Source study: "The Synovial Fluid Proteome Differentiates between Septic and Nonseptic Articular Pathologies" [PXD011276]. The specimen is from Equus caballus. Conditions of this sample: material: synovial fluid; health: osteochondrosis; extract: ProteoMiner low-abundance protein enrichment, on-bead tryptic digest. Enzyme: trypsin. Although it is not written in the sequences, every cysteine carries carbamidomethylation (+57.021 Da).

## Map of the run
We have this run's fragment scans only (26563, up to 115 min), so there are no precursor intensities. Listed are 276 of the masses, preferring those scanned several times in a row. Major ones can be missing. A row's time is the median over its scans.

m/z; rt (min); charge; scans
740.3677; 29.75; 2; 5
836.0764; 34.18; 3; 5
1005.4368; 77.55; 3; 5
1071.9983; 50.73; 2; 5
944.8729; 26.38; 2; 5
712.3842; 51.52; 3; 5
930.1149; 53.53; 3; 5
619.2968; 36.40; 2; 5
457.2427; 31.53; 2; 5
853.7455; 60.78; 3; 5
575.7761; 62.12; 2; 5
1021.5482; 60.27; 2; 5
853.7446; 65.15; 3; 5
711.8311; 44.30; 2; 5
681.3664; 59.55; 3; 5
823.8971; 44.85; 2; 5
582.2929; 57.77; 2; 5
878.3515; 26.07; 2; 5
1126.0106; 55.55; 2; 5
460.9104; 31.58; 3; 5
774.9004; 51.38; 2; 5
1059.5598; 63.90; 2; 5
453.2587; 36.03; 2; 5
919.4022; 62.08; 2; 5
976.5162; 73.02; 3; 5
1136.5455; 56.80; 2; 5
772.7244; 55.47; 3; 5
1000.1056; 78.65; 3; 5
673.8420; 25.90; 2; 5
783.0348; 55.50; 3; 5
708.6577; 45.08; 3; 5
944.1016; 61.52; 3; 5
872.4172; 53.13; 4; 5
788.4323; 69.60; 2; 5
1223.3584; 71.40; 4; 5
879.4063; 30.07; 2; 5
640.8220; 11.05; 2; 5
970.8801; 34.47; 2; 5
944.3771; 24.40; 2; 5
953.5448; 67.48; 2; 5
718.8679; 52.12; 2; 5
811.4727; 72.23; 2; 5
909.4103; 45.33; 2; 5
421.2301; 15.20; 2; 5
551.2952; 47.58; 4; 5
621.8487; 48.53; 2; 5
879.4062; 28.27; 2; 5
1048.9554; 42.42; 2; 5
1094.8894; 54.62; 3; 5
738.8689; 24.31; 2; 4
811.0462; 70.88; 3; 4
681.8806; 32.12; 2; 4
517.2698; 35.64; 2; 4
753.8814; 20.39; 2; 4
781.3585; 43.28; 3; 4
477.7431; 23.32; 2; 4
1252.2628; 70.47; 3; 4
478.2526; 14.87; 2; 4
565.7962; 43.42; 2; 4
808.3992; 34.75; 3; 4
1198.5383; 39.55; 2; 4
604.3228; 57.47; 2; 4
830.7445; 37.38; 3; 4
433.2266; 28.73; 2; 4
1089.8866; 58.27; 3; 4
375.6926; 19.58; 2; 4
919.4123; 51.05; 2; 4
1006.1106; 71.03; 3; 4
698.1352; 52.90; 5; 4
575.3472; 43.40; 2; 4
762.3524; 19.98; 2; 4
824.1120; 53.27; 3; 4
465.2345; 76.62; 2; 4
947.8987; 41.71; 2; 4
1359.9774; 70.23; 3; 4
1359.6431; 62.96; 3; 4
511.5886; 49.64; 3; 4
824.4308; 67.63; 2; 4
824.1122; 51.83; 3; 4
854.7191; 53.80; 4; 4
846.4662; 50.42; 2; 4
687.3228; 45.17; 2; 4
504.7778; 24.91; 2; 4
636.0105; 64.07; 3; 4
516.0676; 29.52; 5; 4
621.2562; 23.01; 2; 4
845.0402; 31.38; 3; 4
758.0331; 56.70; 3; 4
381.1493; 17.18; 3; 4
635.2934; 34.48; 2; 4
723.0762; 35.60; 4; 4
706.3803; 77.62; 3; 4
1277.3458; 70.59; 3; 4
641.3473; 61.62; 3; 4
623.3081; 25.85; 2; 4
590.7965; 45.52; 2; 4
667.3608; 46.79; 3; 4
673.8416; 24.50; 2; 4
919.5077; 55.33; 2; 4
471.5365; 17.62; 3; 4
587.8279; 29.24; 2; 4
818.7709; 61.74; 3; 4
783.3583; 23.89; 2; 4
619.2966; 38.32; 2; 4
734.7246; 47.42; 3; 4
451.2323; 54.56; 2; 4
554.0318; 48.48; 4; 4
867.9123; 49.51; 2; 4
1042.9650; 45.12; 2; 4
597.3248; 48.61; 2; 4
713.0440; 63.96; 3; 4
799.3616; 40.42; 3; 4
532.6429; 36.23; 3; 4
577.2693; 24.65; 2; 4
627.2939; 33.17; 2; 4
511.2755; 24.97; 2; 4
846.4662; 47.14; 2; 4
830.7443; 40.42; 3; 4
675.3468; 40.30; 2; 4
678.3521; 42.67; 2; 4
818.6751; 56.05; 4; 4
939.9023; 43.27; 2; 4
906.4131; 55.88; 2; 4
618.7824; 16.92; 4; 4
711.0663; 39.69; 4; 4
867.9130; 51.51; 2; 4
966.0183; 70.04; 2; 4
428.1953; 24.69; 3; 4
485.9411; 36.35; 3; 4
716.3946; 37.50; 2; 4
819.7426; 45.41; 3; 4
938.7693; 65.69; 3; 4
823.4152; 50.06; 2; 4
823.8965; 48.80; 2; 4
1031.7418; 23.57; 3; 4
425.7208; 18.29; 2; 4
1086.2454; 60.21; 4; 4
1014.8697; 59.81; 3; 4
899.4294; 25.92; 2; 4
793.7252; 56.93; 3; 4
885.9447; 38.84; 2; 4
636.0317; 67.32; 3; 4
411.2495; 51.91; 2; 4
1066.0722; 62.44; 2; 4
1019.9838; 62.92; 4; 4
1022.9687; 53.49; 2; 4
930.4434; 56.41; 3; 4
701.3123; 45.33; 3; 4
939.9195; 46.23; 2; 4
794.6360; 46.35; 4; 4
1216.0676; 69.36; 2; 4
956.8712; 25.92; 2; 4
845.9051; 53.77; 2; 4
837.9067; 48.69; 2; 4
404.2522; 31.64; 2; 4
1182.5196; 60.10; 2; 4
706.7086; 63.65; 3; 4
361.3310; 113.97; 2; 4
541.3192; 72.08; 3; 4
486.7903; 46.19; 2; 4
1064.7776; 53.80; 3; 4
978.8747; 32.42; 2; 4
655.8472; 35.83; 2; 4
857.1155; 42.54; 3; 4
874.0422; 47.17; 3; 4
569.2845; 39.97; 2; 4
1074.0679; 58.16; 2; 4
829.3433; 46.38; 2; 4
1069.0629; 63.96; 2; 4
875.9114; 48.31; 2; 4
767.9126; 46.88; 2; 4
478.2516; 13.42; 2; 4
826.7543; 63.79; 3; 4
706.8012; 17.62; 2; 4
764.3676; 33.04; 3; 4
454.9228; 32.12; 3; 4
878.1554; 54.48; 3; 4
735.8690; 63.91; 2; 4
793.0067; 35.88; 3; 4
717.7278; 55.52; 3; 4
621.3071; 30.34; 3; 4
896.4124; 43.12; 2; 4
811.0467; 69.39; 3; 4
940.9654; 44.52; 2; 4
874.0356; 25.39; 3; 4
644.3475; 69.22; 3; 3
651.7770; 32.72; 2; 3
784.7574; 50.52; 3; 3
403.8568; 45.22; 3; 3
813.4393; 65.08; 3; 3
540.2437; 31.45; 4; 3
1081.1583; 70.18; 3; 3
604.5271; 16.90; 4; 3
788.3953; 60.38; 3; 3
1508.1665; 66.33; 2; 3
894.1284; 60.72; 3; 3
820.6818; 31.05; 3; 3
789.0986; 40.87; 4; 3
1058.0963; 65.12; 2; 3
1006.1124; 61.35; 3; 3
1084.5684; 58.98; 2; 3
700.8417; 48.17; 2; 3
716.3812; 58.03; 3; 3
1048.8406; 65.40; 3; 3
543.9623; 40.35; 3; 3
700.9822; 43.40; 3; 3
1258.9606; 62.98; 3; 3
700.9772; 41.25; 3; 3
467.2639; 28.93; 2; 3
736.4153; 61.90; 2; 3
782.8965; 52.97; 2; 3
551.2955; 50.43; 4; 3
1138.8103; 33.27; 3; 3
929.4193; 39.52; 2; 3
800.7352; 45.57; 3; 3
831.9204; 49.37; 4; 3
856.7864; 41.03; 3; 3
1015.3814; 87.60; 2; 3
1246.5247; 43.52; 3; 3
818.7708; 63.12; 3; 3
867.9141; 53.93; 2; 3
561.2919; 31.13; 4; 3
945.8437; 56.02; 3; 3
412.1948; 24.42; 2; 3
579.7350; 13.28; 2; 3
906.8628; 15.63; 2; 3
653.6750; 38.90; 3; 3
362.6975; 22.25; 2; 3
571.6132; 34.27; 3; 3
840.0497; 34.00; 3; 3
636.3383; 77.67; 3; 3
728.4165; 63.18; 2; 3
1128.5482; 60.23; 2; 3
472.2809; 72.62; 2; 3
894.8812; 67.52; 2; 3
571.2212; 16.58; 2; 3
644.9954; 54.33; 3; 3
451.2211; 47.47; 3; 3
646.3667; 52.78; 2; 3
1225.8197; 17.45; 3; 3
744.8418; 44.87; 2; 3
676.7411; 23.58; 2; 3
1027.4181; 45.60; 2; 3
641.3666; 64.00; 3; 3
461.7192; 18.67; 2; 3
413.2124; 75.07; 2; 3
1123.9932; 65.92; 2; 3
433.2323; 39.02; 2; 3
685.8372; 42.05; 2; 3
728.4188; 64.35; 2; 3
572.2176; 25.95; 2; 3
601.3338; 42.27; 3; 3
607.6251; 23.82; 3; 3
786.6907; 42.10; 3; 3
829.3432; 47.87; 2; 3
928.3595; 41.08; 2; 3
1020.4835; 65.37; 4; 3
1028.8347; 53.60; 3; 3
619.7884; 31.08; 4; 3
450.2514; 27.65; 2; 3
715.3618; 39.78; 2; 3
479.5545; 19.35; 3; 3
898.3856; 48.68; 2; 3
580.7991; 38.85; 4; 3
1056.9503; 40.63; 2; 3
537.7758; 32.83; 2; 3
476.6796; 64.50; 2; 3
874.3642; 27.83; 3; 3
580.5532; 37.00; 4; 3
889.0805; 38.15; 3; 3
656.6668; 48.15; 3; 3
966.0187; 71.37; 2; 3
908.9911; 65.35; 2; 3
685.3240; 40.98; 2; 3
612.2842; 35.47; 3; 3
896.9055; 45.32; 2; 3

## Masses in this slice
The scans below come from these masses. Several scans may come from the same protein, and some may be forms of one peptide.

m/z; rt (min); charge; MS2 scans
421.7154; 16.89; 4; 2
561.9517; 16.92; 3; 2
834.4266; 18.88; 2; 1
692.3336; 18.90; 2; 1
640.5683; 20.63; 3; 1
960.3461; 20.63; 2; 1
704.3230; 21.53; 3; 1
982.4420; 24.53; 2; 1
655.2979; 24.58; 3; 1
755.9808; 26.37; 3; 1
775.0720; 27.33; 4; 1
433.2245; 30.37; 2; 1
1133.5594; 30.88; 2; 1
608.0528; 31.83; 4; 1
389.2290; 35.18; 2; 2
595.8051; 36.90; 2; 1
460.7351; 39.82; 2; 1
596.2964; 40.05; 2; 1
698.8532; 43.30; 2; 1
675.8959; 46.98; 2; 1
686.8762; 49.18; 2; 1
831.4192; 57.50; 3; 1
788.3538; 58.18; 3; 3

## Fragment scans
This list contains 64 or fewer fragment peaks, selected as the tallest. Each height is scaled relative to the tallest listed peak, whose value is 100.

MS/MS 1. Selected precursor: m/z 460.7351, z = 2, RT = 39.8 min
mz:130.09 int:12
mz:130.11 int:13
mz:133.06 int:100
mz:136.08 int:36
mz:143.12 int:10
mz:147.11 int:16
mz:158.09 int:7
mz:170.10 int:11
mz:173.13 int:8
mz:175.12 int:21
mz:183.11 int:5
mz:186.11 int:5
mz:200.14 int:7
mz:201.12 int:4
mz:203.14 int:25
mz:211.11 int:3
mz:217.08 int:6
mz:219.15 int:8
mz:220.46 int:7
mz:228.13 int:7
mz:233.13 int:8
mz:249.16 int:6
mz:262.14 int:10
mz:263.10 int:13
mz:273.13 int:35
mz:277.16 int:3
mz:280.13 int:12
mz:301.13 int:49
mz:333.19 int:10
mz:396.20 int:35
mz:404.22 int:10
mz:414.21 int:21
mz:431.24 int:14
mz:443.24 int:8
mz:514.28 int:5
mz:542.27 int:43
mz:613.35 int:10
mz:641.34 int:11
Marked peaks: 133.06 = y1 +N, 280.13 = y2 +F, 301.13 = b2 +HY, 414.21 = b3 +L, 542.27 = b4 +Q, 641.34 = b5 +V, 263.10 = y2-NH3, 396.20 = b3-H2O, 273.13 = a2, 514.28 = a4, 613.35 = a5, 200.14 = int QV-CO, 228.13 = int QV, 249.16 = int YL-CO, 277.16 = int YL, 136.08 = imm(Y)
Sequence: HYLQVFN (95%)
Protein: Ceruloplasmin (CP, F6PQ46)

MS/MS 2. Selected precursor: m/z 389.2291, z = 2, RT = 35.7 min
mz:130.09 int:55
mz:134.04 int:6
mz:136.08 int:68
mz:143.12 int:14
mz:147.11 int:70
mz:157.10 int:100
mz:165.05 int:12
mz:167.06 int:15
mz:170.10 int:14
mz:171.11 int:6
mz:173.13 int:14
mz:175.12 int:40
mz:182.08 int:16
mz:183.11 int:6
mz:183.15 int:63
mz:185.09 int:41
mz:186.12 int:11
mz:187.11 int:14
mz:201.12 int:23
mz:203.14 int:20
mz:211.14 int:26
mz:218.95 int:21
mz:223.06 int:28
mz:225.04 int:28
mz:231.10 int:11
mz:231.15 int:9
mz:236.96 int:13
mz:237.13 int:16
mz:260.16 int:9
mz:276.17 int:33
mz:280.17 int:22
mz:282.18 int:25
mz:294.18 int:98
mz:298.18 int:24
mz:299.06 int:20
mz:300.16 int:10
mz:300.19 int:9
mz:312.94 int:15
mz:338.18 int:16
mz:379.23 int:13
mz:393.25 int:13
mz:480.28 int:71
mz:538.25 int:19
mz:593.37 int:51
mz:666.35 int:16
Marked peaks: 147.11 = y1 +K, 294.18 = y2 +F, 393.25 = y3 +V, 480.28 = y4 +S, 593.37 = y5 +L, 185.09 = b2 +SP, 298.18 = b3 +L, 130.09 = y1-NH3, 276.17 = y2-H2O, 280.17 = b3-H2O, 157.10 = a2, 173.13 = int LS-CO, 183.11 = int LS-H2O, 183.15 = int PL-CO, 187.11 = int SV, 201.12 = int LS, 211.14 = int PL, 282.18 = int LSV-H2O, 300.19 = int LSV
Sequence: SPLSVFK (99%)
Protein: Precursor peptide (Q28390)

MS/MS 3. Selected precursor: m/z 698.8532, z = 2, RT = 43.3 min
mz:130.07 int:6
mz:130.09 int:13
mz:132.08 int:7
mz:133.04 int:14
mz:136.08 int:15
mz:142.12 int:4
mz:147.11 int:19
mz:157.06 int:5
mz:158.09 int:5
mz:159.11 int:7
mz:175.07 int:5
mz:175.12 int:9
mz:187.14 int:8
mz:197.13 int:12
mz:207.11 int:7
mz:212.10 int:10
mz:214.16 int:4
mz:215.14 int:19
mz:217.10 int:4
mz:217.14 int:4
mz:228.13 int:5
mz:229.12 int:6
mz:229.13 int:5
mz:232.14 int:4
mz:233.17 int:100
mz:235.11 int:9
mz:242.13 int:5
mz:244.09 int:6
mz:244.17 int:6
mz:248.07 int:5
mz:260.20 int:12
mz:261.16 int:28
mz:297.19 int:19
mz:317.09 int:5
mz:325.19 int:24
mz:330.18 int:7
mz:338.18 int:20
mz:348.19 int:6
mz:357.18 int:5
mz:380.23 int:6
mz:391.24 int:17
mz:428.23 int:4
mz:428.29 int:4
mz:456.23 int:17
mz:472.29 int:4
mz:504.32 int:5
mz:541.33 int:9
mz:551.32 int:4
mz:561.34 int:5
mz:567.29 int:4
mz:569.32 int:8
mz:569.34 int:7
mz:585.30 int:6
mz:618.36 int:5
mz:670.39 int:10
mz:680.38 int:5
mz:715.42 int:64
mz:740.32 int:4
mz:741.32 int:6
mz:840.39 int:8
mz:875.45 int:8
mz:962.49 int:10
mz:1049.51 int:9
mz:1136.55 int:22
Marked peaks: 147.11 = y1 +K, 260.20 = y2 +L, 391.24 = y3 +M, 504.32 = y4 +I, 561.34 = y5 +G, 618.36 = y6 +G, 715.42 = y7 +P, 875.45 = y8 +C, 962.49 = y9 +S, 1049.51 = y10 +S, 1136.55 = y11 +S, 261.16 = b2 +LF, 348.19 = b3 +S, 130.09 = y1-NH3, 330.18 = b3-H2O, 233.17 = a2, 157.06 = int SS-H2O, 175.07 = int SS, 207.11 = int FS-CO, 212.10 = int PGG, 217.10 = int FS-H2O, 228.13 = int GGI, 235.11 = int FS, 248.07 = int SC, 325.19 = int PGGI, 456.23 = int PGGIM, 569.32 = int PGGIML, 133.04 = imm(C(cam))
Sequence: LFSSSCPGGIMLK (99%)
Protein: Apolipoprotein M (APOM, F6UEG9)

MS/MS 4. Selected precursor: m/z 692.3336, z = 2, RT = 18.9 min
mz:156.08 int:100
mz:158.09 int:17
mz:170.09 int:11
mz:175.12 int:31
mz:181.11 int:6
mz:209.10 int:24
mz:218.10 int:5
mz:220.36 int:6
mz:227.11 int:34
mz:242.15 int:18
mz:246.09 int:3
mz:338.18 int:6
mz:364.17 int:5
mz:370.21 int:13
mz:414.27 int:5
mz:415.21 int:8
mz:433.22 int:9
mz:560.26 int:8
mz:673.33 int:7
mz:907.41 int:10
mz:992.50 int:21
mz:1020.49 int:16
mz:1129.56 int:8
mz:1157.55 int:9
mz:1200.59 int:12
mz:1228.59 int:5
Marked peaks: 156.08 = y1 +H, 227.11 = y2 +A, 364.17 = y3 +H, 246.09 = b2 +NM, 560.26 = b5 +ASR, 907.41 = b8 +PYS, 1020.49 = b9 +I, 1157.55 = b10 +H, 1228.59 = b11 +A, 209.10 = y2-H2O, 218.10 = a2, 992.50 = a9, 1129.56 = a10, 1200.59 = a11, 338.18 = int SIH
Sequence: NMASRPYSIHAH (99%)
Protein: Ceruloplasmin (CP, F6PQ46)

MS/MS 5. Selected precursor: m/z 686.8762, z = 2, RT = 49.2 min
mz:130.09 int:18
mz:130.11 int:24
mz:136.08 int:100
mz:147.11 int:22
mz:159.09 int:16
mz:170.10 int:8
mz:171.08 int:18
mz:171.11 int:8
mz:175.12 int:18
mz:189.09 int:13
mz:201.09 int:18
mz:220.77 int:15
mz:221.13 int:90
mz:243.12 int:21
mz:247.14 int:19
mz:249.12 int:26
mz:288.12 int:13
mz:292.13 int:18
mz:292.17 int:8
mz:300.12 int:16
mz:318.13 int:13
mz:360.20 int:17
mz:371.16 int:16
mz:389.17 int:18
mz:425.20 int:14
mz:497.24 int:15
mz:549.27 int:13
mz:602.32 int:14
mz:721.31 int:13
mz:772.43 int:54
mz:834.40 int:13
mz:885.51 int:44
Marked peaks: 175.12 = y1 +R, 360.20 = y3 +QG, 602.32 = y5 +LE, 772.43 = y7 +GL, 885.51 = y8 +L, 189.09 = b2 +TS, 318.13 = b3 +E, 389.17 = b4 +A, 171.08 = b2-H2O, 300.12 = b3-H2O, 371.16 = b4-H2O, 288.12 = int SEA
Sequence: TSEAVLGLLEQGR (99%)
Protein: Fatty acid synthase (FASN, F7DDN1)

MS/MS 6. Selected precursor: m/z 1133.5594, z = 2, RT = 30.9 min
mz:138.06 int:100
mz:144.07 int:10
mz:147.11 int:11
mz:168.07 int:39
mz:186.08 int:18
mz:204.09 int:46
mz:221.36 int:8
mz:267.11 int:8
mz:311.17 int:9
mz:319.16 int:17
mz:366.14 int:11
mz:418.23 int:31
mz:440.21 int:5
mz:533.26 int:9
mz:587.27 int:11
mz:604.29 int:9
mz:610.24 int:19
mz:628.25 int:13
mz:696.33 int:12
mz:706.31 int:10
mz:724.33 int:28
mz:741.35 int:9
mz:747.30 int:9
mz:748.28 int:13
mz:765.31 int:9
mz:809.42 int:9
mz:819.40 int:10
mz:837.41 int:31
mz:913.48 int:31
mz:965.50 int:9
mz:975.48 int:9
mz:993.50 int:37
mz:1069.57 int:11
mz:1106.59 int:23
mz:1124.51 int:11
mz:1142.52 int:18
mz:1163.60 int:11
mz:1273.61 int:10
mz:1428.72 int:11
Marked peaks: 147.11 = y1 +K, 319.16 = y3 +GD, 418.23 = y4 +V, 628.25 = y6 +AD(al), 765.31 = y7 +H, 1273.61 = y12, 587.27 = b5, 724.33 = b6 +H, 837.41 = b7 +L, 993.50 = b9 +GV, 1106.59 = b10 +L, 1163.60 = b11 +G, 610.24 = y6-H2O, 747.30 = y7-H2O, 748.28 = y7-NH3, 1142.52 = y11-H2O, 311.17 = b3-H2O, 440.21 = b4-H2O, 706.31 = b6-H2O, 819.40 = b7-H2O, 975.48 = b9-H2O, 696.33 = a6, 809.42 = a7, 965.50 = a9, 267.11 = int EH
Sequence: KAEEEHLGVLGPQLHADVGDK + an aluminium ion in place of three protons (+23.958 Da) (site open) (90%)
Protein: Ceruloplasmin (CP, F6PQ46)

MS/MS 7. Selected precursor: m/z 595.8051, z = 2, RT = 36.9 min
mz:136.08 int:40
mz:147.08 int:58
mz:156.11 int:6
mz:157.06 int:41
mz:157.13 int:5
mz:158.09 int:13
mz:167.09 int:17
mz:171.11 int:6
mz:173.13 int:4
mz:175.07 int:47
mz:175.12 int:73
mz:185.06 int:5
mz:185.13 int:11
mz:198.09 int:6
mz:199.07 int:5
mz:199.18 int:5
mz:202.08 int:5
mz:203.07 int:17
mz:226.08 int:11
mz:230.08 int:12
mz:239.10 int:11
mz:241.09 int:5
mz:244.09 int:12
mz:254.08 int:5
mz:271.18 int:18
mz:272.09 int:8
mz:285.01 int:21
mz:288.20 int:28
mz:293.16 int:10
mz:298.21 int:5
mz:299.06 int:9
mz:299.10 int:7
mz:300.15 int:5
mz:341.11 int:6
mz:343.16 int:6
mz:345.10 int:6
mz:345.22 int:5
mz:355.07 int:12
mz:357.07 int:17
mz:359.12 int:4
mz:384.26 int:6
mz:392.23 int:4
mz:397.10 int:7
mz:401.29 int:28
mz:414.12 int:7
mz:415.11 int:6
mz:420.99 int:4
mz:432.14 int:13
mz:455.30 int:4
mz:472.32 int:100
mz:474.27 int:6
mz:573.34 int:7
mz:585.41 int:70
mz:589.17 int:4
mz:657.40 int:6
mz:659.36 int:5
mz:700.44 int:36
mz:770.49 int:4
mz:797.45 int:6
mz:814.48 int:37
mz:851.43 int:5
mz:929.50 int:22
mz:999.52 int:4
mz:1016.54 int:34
Marked peaks: 175.12 = y1 +R, 288.20 = y2 +L, 401.29 = y3 +L, 472.32 = y4 +A, 585.41 = y5 +I, 700.44 = y6 +D, 814.48 = y7 +N, 929.50 = y8 +D, 1016.54 = y9 +S, 175.07 = b2 +SS, 158.09 = y1-NH3, 271.18 = y2-NH3, 384.26 = y3-NH3, 455.30 = y4-NH3, 797.45 = y7-NH3, 999.52 = y9-NH3, 157.06 = b2-H2O, 244.09 = b3-H2O, 359.12 = b4-H2O, 589.17 = b6-NH3, 147.08 = a2, 157.13 = int IA-CO, 185.06 = int SD-H2O, 185.13 = int IA, 202.08 = int DN-CO, 203.07 = int SD, 230.08 = int DN, 298.21 = int IAL, 300.15 = int DIA, 343.16 = int NDI, 345.10 = int DND, 432.14 = int SDND
Sequence: SSSDNDIALLR (99%)
Protein: Vitamin K-dependent protein C (PROC, A0A3Q2HDL4)

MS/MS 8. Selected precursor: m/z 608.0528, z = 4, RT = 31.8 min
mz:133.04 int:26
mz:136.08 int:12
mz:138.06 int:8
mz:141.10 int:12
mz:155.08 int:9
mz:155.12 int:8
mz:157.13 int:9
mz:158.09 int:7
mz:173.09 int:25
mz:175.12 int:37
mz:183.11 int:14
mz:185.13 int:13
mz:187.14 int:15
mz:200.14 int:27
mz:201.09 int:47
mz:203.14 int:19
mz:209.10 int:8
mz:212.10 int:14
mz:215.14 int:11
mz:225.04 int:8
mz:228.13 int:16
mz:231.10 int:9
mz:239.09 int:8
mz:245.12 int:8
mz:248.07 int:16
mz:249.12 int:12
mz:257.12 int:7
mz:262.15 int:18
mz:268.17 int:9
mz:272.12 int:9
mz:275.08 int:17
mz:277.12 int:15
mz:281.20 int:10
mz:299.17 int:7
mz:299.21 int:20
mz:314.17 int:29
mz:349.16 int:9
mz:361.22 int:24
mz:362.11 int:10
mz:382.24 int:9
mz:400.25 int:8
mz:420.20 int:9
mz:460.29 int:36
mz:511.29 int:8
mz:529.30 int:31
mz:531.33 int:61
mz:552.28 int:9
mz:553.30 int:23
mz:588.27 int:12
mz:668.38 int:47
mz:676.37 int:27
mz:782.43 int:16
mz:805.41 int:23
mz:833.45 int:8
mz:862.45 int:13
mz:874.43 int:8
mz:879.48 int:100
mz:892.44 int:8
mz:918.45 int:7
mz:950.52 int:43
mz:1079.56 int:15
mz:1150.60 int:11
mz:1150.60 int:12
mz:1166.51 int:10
Marked peaks: 175.12 = y1 +R, 262.15 = y2 +S, 361.22 = y3 +V, 460.29 = y4 +V, 531.33 = y5 +A, 668.38 = y6 +H, 782.43 = y7 +N, 879.48 = y8 +P, 950.52 = y9 +A, 1079.56 = y10 +E, 1150.60 = y11 +A, 200.14 = b2 +KA, 299.21 = b3 +V, 400.25 = b4 +T, 529.30 = b5 +E, 676.37 = b6 +F, 805.41 = b7 +E, 892.44 = b8 +S, 1166.51 = b10 +CN, 158.09 = y1-NH3, 245.12 = y2-NH3, 862.45 = y8-NH3, 183.11 = b2-NH3, 281.20 = b3-H2O, 141.10 = b3-H2O 2+, 382.24 = b4-H2O, 511.29 = b5-H2O, 874.43 = b8-H2O, 157.13 = int LA-CO, 173.09 = int AE-CO, 185.13 = int LA, 201.09 = int AE, 209.10 = int HA, 212.10 = int PN, 228.13 = int NL, 231.10 = int TE, 248.07 = int SC, 249.12 = int EF-CO, 272.12 = int AEA, 275.08 = int CN, 277.12 = int EF, 299.17 = int NLA, 314.17 = int LAE, 349.16 = int PNH, 362.11 = int SCN, 420.20 = int APNH, 133.04 = imm(C(cam))
Sequence: KAVTEFESCNLAEAPNHAVVSR (99%)
Protein: a variant or close relative of Serotransferrin (TF, P27425)

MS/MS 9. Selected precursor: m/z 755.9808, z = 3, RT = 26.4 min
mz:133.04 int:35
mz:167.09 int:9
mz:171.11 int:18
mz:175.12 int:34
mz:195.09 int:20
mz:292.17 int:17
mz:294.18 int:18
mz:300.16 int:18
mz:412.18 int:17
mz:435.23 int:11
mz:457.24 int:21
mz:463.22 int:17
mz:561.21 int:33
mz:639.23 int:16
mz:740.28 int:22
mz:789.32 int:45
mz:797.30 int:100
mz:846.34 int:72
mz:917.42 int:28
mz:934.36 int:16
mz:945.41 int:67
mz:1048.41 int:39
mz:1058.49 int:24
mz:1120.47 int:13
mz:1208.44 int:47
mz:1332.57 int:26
Marked peaks: 175.12 = y1 +R, 639.23 = y5, 740.28 = y6 +T, 797.30 = y7 +G, 934.36 = y8 +H, 1048.41 = y10 +GG, 1208.44 = y11 +C, 561.21 = b4, 789.32 = b6 +LD, 846.34 = b7 +G, 945.41 = b8 +V, 1058.49 = b9 +I, 1332.57 = b12 +CGG, 917.42 = a8, 167.09 = int GH-CO, 195.09 = int GH, 133.04 = imm(C(cam))
Sequence: RCEDLDGVICGGHGTCSCGR (99%)
Protein: Integrin beta-like protein 1 (ITGBL1, A0A9L0SZM1)

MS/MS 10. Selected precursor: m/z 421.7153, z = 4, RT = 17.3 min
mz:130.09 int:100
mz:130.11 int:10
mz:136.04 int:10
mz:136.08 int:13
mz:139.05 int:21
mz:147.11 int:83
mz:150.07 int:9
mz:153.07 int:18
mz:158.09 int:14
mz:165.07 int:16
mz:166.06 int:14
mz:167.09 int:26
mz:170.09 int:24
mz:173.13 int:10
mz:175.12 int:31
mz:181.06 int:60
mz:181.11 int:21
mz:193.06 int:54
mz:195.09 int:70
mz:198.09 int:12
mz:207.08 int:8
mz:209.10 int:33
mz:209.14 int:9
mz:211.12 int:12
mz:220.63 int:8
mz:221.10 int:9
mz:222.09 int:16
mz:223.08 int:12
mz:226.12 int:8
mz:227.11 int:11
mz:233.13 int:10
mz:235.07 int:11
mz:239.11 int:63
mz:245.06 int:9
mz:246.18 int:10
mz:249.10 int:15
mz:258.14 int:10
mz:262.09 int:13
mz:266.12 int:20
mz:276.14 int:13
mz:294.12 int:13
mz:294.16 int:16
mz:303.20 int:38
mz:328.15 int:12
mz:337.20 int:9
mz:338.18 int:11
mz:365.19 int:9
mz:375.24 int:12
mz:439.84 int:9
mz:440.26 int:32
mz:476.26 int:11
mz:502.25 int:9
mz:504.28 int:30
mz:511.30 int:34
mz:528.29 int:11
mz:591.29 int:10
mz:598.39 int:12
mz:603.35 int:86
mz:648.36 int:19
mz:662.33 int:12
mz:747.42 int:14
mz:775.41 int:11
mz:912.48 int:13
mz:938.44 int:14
Marked peaks: 147.11 = y1 +K, 246.18 = y2 +V, 303.20 = y3 +G, 440.26 = y4 +H, 220.63 = y4 2+, 511.30 = y5 +A, 648.36 = y6 +H, 262.09 = b2 +NM(ox), 130.09 = y1-NH3, 198.09 = b2-CH4SO, 245.06 = b2-NH3, 328.15 = b6-H2O 2+, 266.12 = int AHG, 294.16 = int HGV, 338.18 = int SIH, 365.19 = int AHGV, 136.08 = imm(Y)
Sequence: NM(ox)ASRPYSIHAHGVK (99%)
Protein: Ceruloplasmin (CP, F6PQ46)

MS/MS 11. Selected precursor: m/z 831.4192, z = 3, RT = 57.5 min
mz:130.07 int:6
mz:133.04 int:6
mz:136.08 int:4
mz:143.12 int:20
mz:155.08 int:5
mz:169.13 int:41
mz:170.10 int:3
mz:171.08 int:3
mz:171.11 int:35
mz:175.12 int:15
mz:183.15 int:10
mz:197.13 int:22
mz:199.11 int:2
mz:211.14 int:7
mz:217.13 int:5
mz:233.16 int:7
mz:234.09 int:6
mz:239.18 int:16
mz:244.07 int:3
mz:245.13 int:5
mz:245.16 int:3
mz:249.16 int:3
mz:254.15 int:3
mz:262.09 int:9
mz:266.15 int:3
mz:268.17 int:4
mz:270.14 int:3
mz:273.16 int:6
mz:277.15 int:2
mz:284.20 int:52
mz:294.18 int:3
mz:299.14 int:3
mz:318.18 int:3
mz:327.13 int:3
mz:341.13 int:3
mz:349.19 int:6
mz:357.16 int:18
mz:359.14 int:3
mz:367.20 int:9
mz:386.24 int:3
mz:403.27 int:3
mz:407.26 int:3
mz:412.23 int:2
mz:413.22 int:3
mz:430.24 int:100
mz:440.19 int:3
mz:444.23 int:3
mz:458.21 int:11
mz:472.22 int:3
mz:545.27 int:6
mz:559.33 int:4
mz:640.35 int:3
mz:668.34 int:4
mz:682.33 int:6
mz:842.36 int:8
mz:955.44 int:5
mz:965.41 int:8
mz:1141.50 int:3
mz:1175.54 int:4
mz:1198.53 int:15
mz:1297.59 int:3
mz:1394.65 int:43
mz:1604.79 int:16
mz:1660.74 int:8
Marked peaks: 175.12 = y1 +R, 430.24 = y4 +PAS, 545.27 = y5 +D, 682.33 = y6 +H, 842.36 = y7 +C, 955.44 = y8 +L, 1141.50 = y10 +GE, 1198.53 = y11 +G, 1297.59 = y12 +V, 1394.65 = y13 +P, 1604.79 = y15 +PL, 171.11 = b2 +GL, 284.20 = b3 +L, 412.23 = y4-H2O, 413.22 = y4-NH3, 143.12 = a2, 169.13 = int PV-CO, 183.15 = int PL-CO, 197.13 = int PV, 199.11 = int TP, 211.14 = int PL, 217.13 = int FP-CO, 234.09 = int CT-CO, 244.07 = int CT-H2O, 245.13 = int FP, 254.15 = int PVG, 262.09 = int CT, 341.13 = int CTP-H2O, 357.16 = int PVC, 359.14 = int CTP, 407.26 = int PLPV, 458.21 = int PVCT, 472.22 = int CTPL, 668.34 = int PVCTPL, 133.04 = imm(C(cam))
Sequence: GLLFPVCTPLPVGGELCHDPASR (99%)
Protein: Dickkopf-related protein 3 (DKK3, F6WE78)

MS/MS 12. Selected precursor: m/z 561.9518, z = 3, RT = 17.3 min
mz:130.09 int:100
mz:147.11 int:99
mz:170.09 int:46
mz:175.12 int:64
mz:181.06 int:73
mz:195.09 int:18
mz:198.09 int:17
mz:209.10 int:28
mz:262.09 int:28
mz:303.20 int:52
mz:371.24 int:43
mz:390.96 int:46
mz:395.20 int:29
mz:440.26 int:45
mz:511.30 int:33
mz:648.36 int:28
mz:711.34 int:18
The same neutral mass as scan 10, at another charge and at about the same time. The peaks in common include scan 10's b2, y1, y3, y4, y5 and y6.
Marked peaks: 147.11 = y1 +K, 303.20 = y3 +GV, 440.26 = y4 +H, 511.30 = y5 +A, 648.36 = y6 +H, 262.09 = b2 +NM(ox), 130.09 = y1-NH3, 198.09 = b2-CH4SO, 195.09 = int HG, 209.10 = int HA
Sequence: NM(ox)ASRPYSIHAHGVK (90%)
Protein: Ceruloplasmin (CP, F6PQ46)

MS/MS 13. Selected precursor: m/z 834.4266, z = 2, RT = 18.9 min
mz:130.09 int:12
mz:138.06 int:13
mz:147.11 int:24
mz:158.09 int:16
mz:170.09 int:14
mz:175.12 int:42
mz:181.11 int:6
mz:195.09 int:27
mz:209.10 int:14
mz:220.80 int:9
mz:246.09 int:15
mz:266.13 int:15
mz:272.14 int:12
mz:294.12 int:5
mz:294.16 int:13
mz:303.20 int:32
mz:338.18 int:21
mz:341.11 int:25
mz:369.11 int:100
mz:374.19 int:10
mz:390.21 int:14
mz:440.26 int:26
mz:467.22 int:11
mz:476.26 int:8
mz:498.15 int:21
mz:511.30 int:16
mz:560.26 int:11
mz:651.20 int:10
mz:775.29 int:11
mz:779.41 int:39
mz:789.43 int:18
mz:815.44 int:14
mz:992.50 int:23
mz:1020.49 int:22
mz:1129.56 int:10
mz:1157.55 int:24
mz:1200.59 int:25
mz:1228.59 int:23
Relative to scan 10, this peptide measures about 15.99 Da lighter. Shared peaks include that scan's y1, y3, y4 and y5. Shifted by that mass: that scan's b2 to 246.09.
Marked peaks: 147.11 = y1 +K, 303.20 = y3 +GV, 440.26 = y4 +H, 511.30 = y5 +A, 246.09 = b2 +NM, 560.26 = b5 +ASR, 1020.49 = b9, 1157.55 = b10 +H, 1228.59 = b11 +A, 130.09 = y1-NH3, 992.50 = a9, 1129.56 = a10, 1200.59 = a11, 266.13 = int AHG, 294.16 = int HGV, 338.18 = int SIH
Sequence: NMASRPYSIHAHGVK (99%)
Protein: Ceruloplasmin (CP, F6PQ46)

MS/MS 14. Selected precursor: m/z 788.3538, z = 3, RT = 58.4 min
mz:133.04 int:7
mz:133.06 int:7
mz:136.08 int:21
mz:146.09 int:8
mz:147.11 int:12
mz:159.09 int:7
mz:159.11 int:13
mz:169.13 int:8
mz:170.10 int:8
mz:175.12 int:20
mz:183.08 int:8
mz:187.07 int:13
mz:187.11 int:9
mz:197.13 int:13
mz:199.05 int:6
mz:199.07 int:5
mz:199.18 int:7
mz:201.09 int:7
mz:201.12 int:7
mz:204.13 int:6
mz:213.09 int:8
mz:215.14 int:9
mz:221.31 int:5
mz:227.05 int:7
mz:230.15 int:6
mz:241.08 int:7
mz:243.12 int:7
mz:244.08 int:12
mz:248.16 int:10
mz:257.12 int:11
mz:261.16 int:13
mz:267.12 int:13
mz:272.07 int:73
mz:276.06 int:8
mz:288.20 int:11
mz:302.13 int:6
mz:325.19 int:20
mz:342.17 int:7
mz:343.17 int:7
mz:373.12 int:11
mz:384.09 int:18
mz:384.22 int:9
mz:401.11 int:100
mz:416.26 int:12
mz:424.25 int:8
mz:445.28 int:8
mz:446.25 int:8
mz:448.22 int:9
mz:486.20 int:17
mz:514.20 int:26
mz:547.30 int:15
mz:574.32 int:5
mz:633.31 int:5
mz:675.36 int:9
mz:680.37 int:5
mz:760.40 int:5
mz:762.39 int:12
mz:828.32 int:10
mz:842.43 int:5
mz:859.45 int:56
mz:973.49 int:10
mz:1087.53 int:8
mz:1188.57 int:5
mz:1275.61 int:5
Marked peaks: no ion series assigned
Sequence: not identified

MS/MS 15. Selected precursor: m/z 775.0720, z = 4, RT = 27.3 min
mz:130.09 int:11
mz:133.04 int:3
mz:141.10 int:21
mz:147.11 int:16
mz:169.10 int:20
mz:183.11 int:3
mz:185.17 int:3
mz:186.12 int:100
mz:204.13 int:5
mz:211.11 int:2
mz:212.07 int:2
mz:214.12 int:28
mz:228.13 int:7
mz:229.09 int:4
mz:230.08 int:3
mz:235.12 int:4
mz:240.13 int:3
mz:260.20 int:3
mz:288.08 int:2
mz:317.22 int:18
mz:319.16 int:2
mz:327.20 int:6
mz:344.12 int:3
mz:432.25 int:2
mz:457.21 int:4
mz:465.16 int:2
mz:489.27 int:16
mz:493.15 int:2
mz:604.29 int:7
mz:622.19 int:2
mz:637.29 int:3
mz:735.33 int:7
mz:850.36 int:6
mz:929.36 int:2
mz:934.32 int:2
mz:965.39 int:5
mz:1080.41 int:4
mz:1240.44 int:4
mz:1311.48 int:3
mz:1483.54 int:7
Marked peaks: 147.11 = y1 +K, 260.20 = y2 +I, 317.22 = y3 +G, 432.25 = y4 +D, 489.27 = y5 +G, 604.29 = y6 +D, 735.33 = y7 +M, 850.36 = y8 +D, 965.39 = y9 +D, 1080.41 = y10 +D, 1240.44 = y11 +C, 1311.48 = y12 +A, 1483.54 = y14 +GD, 214.12 = b2 +NV, 327.20 = b3 +L, 130.09 = y1-NH3, 186.12 = a2, 228.13 = int LN, 229.09 = int NN, 230.08 = int ND, 288.08 = int DGD, 344.12 = int NND, 457.21 = int LNND, 133.04 = imm(C(cam))
Sequence: NVLNNDQKDTDGDGKGDACDDDMDGDGIK (99%)
Protein: Thrombospondin-4 (THBS4, F7E0P3)

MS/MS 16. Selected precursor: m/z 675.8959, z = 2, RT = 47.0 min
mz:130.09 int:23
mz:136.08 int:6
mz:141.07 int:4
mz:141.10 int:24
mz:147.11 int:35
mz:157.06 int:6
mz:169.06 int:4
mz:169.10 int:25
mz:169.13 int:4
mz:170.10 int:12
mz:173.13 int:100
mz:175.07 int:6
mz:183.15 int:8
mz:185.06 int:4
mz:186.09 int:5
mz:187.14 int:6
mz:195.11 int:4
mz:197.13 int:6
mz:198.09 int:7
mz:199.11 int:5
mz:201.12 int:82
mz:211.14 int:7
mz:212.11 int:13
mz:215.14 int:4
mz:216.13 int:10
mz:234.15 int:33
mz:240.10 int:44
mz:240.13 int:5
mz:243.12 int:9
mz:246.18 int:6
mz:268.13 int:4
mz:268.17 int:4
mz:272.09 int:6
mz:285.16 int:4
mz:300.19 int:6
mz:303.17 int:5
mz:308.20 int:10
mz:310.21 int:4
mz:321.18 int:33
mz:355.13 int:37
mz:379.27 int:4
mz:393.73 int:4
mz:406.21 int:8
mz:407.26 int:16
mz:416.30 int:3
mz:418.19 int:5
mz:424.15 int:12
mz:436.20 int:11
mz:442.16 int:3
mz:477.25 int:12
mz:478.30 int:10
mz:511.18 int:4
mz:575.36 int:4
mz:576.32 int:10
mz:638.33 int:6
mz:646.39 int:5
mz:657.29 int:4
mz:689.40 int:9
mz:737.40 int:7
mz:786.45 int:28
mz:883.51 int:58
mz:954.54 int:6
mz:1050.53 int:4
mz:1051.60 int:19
Marked peaks: 147.11 = y1 +K, 246.18 = y2 +V, 406.21 = y3 +C, 477.25 = y4 +A, 576.32 = y5 +V, 689.40 = y6 +L, 786.45 = y7 +P, 393.73 = y7 2+, 883.51 = y8 +P, 954.54 = y9 +A, 1051.60 = y10 +P, 201.12 = b2 +SI, 300.19 = b3 +V, 130.09 = y1-NH3, 173.13 = a2, 141.10 = int PA-CO, 169.10 = int PA, 169.13 = int VP-CO, 183.15 = int PL-CO, 195.11 = int PP, 197.13 = int VP, 211.14 = int PL, 268.17 = int VPA, 308.20 = int PPL, 310.21 = int IVP, 407.26 = int PPLV, 478.30 = int PPLVA, 575.36 = int PAPPLV, 638.33 = int PPLVAC
Sequence: SIVPAPPLVACVK (99%)
Protein: Serotransferrin (TF, P27425)

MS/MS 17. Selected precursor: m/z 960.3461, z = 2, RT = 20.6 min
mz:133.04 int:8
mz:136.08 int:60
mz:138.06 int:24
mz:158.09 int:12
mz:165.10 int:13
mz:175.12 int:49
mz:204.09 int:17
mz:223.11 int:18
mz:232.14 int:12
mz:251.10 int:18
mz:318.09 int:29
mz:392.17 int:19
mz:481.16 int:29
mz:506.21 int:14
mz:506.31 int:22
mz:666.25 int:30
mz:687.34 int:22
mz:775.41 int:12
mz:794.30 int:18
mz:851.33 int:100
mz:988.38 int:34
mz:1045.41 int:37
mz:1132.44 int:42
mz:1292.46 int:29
Marked peaks: 175.12 = y1 +R, 232.14 = y2 +G, 392.17 = y3 +C, 506.21 = y4 +N, 666.25 = y5 +C, 794.30 = y6 +Q, 851.33 = y7 +G, 988.38 = y8 +H, 1045.41 = y9 +G, 1132.44 = y10 +S, 1292.46 = y11 +C, 251.10 = b2 +YS, 481.16 = b4 +DD, 158.09 = y1-NH3, 223.11 = a2, 318.09 = int SDD, 133.04 = imm(C(cam)), 136.08 = imm(Y)
Sequence: YSDDFCSGHGQCNCGR (99%)
Protein: Integrin beta-like protein 1 (ITGBL1, A0A9L0SZM1)

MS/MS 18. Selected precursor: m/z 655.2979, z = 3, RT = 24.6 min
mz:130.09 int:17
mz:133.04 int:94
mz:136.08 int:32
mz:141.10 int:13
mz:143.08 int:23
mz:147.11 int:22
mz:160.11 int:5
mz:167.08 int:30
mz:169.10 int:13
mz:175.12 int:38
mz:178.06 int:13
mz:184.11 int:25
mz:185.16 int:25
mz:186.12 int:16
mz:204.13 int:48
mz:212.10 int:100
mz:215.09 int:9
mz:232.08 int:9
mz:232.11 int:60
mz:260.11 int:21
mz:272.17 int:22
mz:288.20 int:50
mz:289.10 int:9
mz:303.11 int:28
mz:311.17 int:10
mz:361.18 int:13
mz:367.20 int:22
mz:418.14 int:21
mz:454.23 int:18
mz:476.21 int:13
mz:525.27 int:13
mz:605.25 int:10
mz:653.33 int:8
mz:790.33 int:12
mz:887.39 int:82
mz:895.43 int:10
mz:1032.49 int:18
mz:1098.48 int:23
Marked peaks: 147.11 = y1 +K, 204.13 = y2 +G, 367.20 = y3 +Y, 454.23 = y4 +S, 525.27 = y5 +A, 653.33 = y6 +Q, 895.43 = y8 +NQ, 1032.49 = y9 +H, 143.08 = b2 +AA, 303.11 = b3 +C, 130.09 = y1-NH3, 186.12 = y2-H2O, 418.14 = int CQE, 133.04 = imm(C(cam)), 136.08 = imm(Y)
Sequence: AACVCQELHNQQASYGK (99%)
Protein: Serotransferrin (TF, P27425)
Probable second peptide in the scan: LVPNPGQEDADR (2+, m/z 655.82): 175.12 = y1, 361.18 = y3, 476.21 = y4, 605.25 = y5, 790.33 = y7, 887.39 = y8, 1098.48 = y10

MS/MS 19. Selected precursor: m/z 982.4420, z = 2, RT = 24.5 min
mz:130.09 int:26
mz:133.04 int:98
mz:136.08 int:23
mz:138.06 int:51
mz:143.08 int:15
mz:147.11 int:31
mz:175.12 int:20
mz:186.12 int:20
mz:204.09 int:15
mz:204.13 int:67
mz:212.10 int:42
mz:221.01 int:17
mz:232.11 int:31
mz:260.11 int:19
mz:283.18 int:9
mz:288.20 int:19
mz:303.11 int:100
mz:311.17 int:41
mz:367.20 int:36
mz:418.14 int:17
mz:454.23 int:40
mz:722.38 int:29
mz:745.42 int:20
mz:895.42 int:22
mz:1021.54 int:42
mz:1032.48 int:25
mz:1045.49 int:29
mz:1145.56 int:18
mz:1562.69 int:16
Same neutral mass as scan 18, at another charge and at about the same time. Shared peaks include that scan's b2, b3, y1, y2, y3, y4, y8 and y9.
Marked peaks: 147.11 = y1 +K, 204.13 = y2 +G, 367.20 = y3 +Y, 454.23 = y4 +S, 895.42 = y8, 1032.48 = y9 +H, 1145.56 = y10 +L, 1562.69 = y13 +CQE, 143.08 = b2 +AA, 303.11 = b3 +C, 130.09 = y1-NH3, 186.12 = y2-H2O, 232.11 = int CV-CO, 260.11 = int CV, 418.14 = int CQE, 133.04 = imm(C(cam)), 136.08 = imm(Y)
Sequence: AACVCQELHNQQASYGK (99%)
Protein: Serotransferrin (TF, P27425)

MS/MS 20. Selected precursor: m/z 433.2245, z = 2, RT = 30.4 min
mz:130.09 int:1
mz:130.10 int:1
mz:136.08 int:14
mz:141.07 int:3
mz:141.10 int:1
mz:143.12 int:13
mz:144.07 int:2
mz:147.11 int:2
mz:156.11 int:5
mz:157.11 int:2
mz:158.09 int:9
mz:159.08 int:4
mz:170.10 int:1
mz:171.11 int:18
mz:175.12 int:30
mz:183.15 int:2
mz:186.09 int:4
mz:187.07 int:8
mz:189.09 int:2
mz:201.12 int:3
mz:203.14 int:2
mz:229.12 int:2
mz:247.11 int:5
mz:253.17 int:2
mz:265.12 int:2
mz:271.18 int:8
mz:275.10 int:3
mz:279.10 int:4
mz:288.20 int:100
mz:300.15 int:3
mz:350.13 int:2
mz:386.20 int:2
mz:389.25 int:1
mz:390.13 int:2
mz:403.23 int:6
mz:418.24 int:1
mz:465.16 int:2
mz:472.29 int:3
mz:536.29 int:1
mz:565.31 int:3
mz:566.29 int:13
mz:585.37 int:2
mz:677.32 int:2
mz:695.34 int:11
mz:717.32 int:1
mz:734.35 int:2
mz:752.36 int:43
Marked peaks: 175.12 = y1 +R, 288.20 = y2 +L, 403.23 = y3 +D, 566.29 = y4 +Y, 695.34 = y5 +E, 752.36 = y6 +G, 171.11 = b2 +LG, 300.15 = b3 +E, 157.11 = y1-H2O, 158.09 = y1-NH3, 271.18 = y2-NH3, 386.20 = y3-NH3, 677.32 = y5-H2O, 734.35 = y6-H2O, 143.12 = a2, 159.08 = int GE-CO, 187.07 = int GE, 201.12 = int DL-CO, 229.12 = int DL, 279.10 = int YD, 350.13 = int GEY, 465.16 = int GEYD, 136.08 = imm(Y)
Sequence: LGEYDLR (99%)
Protein: Vitamin K-dependent protein C (PROC, A0A3Q2HDL4)

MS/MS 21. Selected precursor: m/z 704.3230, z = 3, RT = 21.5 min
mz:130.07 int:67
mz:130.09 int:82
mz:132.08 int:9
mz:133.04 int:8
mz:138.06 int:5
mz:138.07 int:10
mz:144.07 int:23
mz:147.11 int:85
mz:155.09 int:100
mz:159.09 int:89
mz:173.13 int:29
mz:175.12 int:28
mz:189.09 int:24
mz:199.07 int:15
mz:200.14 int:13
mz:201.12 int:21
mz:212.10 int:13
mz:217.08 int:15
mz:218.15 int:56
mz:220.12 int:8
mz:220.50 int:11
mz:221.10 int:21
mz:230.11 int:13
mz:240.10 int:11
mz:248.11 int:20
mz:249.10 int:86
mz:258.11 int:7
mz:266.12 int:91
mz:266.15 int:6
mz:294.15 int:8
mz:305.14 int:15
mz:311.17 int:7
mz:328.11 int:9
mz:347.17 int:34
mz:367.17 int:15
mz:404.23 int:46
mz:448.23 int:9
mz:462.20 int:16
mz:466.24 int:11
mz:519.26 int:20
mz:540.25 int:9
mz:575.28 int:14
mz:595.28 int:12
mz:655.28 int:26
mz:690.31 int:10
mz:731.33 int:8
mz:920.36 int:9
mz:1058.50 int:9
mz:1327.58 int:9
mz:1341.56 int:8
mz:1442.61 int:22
Marked peaks: 147.11 = y1 +K, 218.15 = y2 +A, 404.23 = y3 +W, 519.26 = y4 +D, 731.33 = y6 +PD, 1058.50 = y9 +GRN, 266.12 = b2 +HQ, 367.17 = b3 +T, 466.24 = b4 +V, 595.28 = b5 +E, 130.09 = y1-NH3, 200.14 = y2-H2O, 201.12 = y2-NH3, 248.11 = b2-H2O, 249.10 = b2-NH3, 448.23 = b4-H2O, 212.10 = int NP, 230.11 = int QT, 240.10 = int EQ-H2O, 258.11 = int EQ, 328.11 = int PDD, 159.09 = imm(W)
Sequence: HQTVEQNTDGRNPDDWAK (99%)
Protein: Serotransferrin (TF, P27425)
Probable second peptide in the scan: DTDQDGRGDACDDDIDGDR (3+, m/z 704.27): 175.12 = y1, 217.08 = b2, 347.17 = y3, 462.20 = y4, 575.28 = y5, 690.31 = y6, 920.36 = y8

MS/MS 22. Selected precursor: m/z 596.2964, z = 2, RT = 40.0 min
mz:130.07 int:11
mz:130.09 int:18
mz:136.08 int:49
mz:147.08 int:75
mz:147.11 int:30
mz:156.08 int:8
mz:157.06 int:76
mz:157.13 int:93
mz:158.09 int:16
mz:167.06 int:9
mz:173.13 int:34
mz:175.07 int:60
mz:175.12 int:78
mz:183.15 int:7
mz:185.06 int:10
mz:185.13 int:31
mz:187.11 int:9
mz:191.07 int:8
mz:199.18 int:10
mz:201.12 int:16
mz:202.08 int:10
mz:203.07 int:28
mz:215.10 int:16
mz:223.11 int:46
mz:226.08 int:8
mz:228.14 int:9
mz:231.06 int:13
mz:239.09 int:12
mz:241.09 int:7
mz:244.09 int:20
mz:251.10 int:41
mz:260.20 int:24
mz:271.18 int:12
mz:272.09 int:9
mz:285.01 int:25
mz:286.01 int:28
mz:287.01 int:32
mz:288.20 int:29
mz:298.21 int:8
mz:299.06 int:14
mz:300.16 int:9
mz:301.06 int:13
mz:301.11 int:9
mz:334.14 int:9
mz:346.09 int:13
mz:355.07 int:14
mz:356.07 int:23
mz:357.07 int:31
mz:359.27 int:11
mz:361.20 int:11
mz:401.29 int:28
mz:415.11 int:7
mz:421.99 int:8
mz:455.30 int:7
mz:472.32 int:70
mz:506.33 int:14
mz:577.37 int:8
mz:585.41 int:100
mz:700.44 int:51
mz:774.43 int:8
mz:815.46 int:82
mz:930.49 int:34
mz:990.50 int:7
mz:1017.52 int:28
Compared with scan 7, the neutral mass is about 0.98 Da heavier. Recurring here: scan 7's b2, y1, y2, y3, y4, y5 and y6. Moved by the same mass: scan 7's y7 to 815.46, y8 to 930.49, y9 to 1017.52.
Marked peaks: 175.12 = y1 +R, 288.20 = y2 +L, 401.29 = y3 +L, 472.32 = y4 +A, 585.41 = y5 +I, 700.44 = y6 +D, 815.46 = y7 +N(deam), 930.49 = y8 +D, 1017.52 = y9 +S, 175.07 = b2 +SS, 158.09 = y1-NH3, 271.18 = y2-NH3, 455.30 = y4-NH3, 157.06 = b2-H2O, 244.09 = b3-H2O, 147.08 = a2, 157.13 = int IA-CO, 185.06 = int SD-H2O, 185.13 = int IA, 203.07 = int SD, 231.06 = int DN(deam), 298.21 = int IAL, 300.16 = int DIA, 346.09 = int DN(deam)D
Sequence: SSSDN(deam)DIALLR (99%)
Protein: Vitamin K-dependent protein C (PROC, A0A3Q2HDL4)

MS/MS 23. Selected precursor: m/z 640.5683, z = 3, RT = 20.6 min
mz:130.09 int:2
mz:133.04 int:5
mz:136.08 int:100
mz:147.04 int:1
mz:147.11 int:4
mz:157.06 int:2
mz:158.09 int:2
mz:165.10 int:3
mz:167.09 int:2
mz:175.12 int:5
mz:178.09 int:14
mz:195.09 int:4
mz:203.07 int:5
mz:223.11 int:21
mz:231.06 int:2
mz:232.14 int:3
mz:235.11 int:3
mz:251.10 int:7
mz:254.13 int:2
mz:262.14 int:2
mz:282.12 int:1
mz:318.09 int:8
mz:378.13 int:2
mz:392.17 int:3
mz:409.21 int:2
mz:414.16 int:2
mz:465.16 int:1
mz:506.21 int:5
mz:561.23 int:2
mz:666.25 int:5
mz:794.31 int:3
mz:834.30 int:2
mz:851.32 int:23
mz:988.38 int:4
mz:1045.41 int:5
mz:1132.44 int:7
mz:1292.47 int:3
Same neutral mass as scan 17, at another charge and at about the same time. Recurring here: that scan's y4, y5, y6, y7, y8, y9, y10 and y11.
Marked peaks: 175.12 = y1 +R, 232.14 = y2 +G, 392.17 = y3 +C, 506.21 = y4 +N, 666.25 = y5 +C, 794.31 = y6 +Q, 851.32 = y7 +G, 988.38 = y8 +H, 1045.41 = y9 +G, 1132.44 = y10 +S, 1292.47 = y11 +C, 251.10 = b2 +YS, 158.09 = y1-NH3, 834.30 = y7-NH3, 223.11 = a2, 167.09 = int GH-CO, 195.09 = int GH, 203.07 = int SD, 231.06 = int DD, 282.12 = int SGH, 318.09 = int SDD, 378.13 = int DDF, 465.16 = int SDDF, 133.04 = imm(C(cam)), 136.08 = imm(Y)
Sequence: YSDDFCSGHGQCNCGR (99%)
Protein: Integrin beta-like protein 1 (ITGBL1, A0A9L0SZM1)

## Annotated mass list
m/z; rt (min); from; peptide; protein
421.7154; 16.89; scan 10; NM(ox)ASRPYSIHAHGVK; Ceruloplasmin (F6PQ46)
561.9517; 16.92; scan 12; NM(ox)ASRPYSIHAHGVK; Ceruloplasmin (F6PQ46)
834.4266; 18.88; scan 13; NMASRPYSIHAHGVK; Ceruloplasmin (F6PQ46)
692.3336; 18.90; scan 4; NMASRPYSIHAH; Ceruloplasmin (F6PQ46)
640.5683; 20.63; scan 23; YSDDFCSGHGQCNCGR; ITGBL1
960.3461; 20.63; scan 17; YSDDFCSGHGQCNCGR; ITGBL1
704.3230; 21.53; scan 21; HQTVEQNTDGRNPDDWAK; TF
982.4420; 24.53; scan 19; AACVCQELHNQQASYGK; TF
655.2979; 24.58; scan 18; AACVCQELHNQQASYGK; TF
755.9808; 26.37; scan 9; RCEDLDGVICGGHGTCSCGR; ITGBL1
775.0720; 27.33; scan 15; NVLNNDQKDTDGDGKGDACDDDMDGDGIK; THBS4
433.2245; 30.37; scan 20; LGEYDLR; PROC
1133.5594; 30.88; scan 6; KAEEEHLGVLGPQLHADVGDK, carrying an aluminium ion in place of three protons (+23.958 Da) at an undetermined site; Ceruloplasmin (F6PQ46)
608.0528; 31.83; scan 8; KAVTEFESCNLAEAPNHAVVSR; a variant or close relative of TF
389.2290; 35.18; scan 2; SPLSVFK; Precursor peptide (Q28390)
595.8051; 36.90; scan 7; SSSDNDIALLR; PROC
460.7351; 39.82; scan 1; HYLQVFN; Ceruloplasmin (F6PQ46)
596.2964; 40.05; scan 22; SSSDN(deam)DIALLR; PROC
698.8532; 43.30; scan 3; LFSSSCPGGIMLK; APOM
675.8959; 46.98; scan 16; SIVPAPPLVACVK; TF
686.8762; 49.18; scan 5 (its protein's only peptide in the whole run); TSEAVLGLLEQGR; FASN (rests on one peptide)
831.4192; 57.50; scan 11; GLLFPVCTPLPVGGELCHDPASR; DKK3
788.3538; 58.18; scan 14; unassigned; -

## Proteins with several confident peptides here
- Scans 1, 4, 6, 10, 12 and 13: 4 peptides of Ceruloplasmin (CP, F6PQ46). These scans cover residues 799-819, 826-840 and 901-907 of its 1066 residues.
- Scans 7, 20 and 22: 2 peptides of Vitamin K-dependent protein C (PROC, A0A3Q2HDL4). These scans cover residues 286-292 and 315-325 of its 478 residues.
- Scans 8, 16, 18, 19 and 21: 4 peptides of Serotransferrin (TF, P27425) or of its close relatives.
- Scans 9, 17 and 23: 2 peptides of Integrin beta-like protein 1 (ITGBL1, A0A9L0SZM1). These scans cover residues 283-298 and 367-386 of its 494 residues.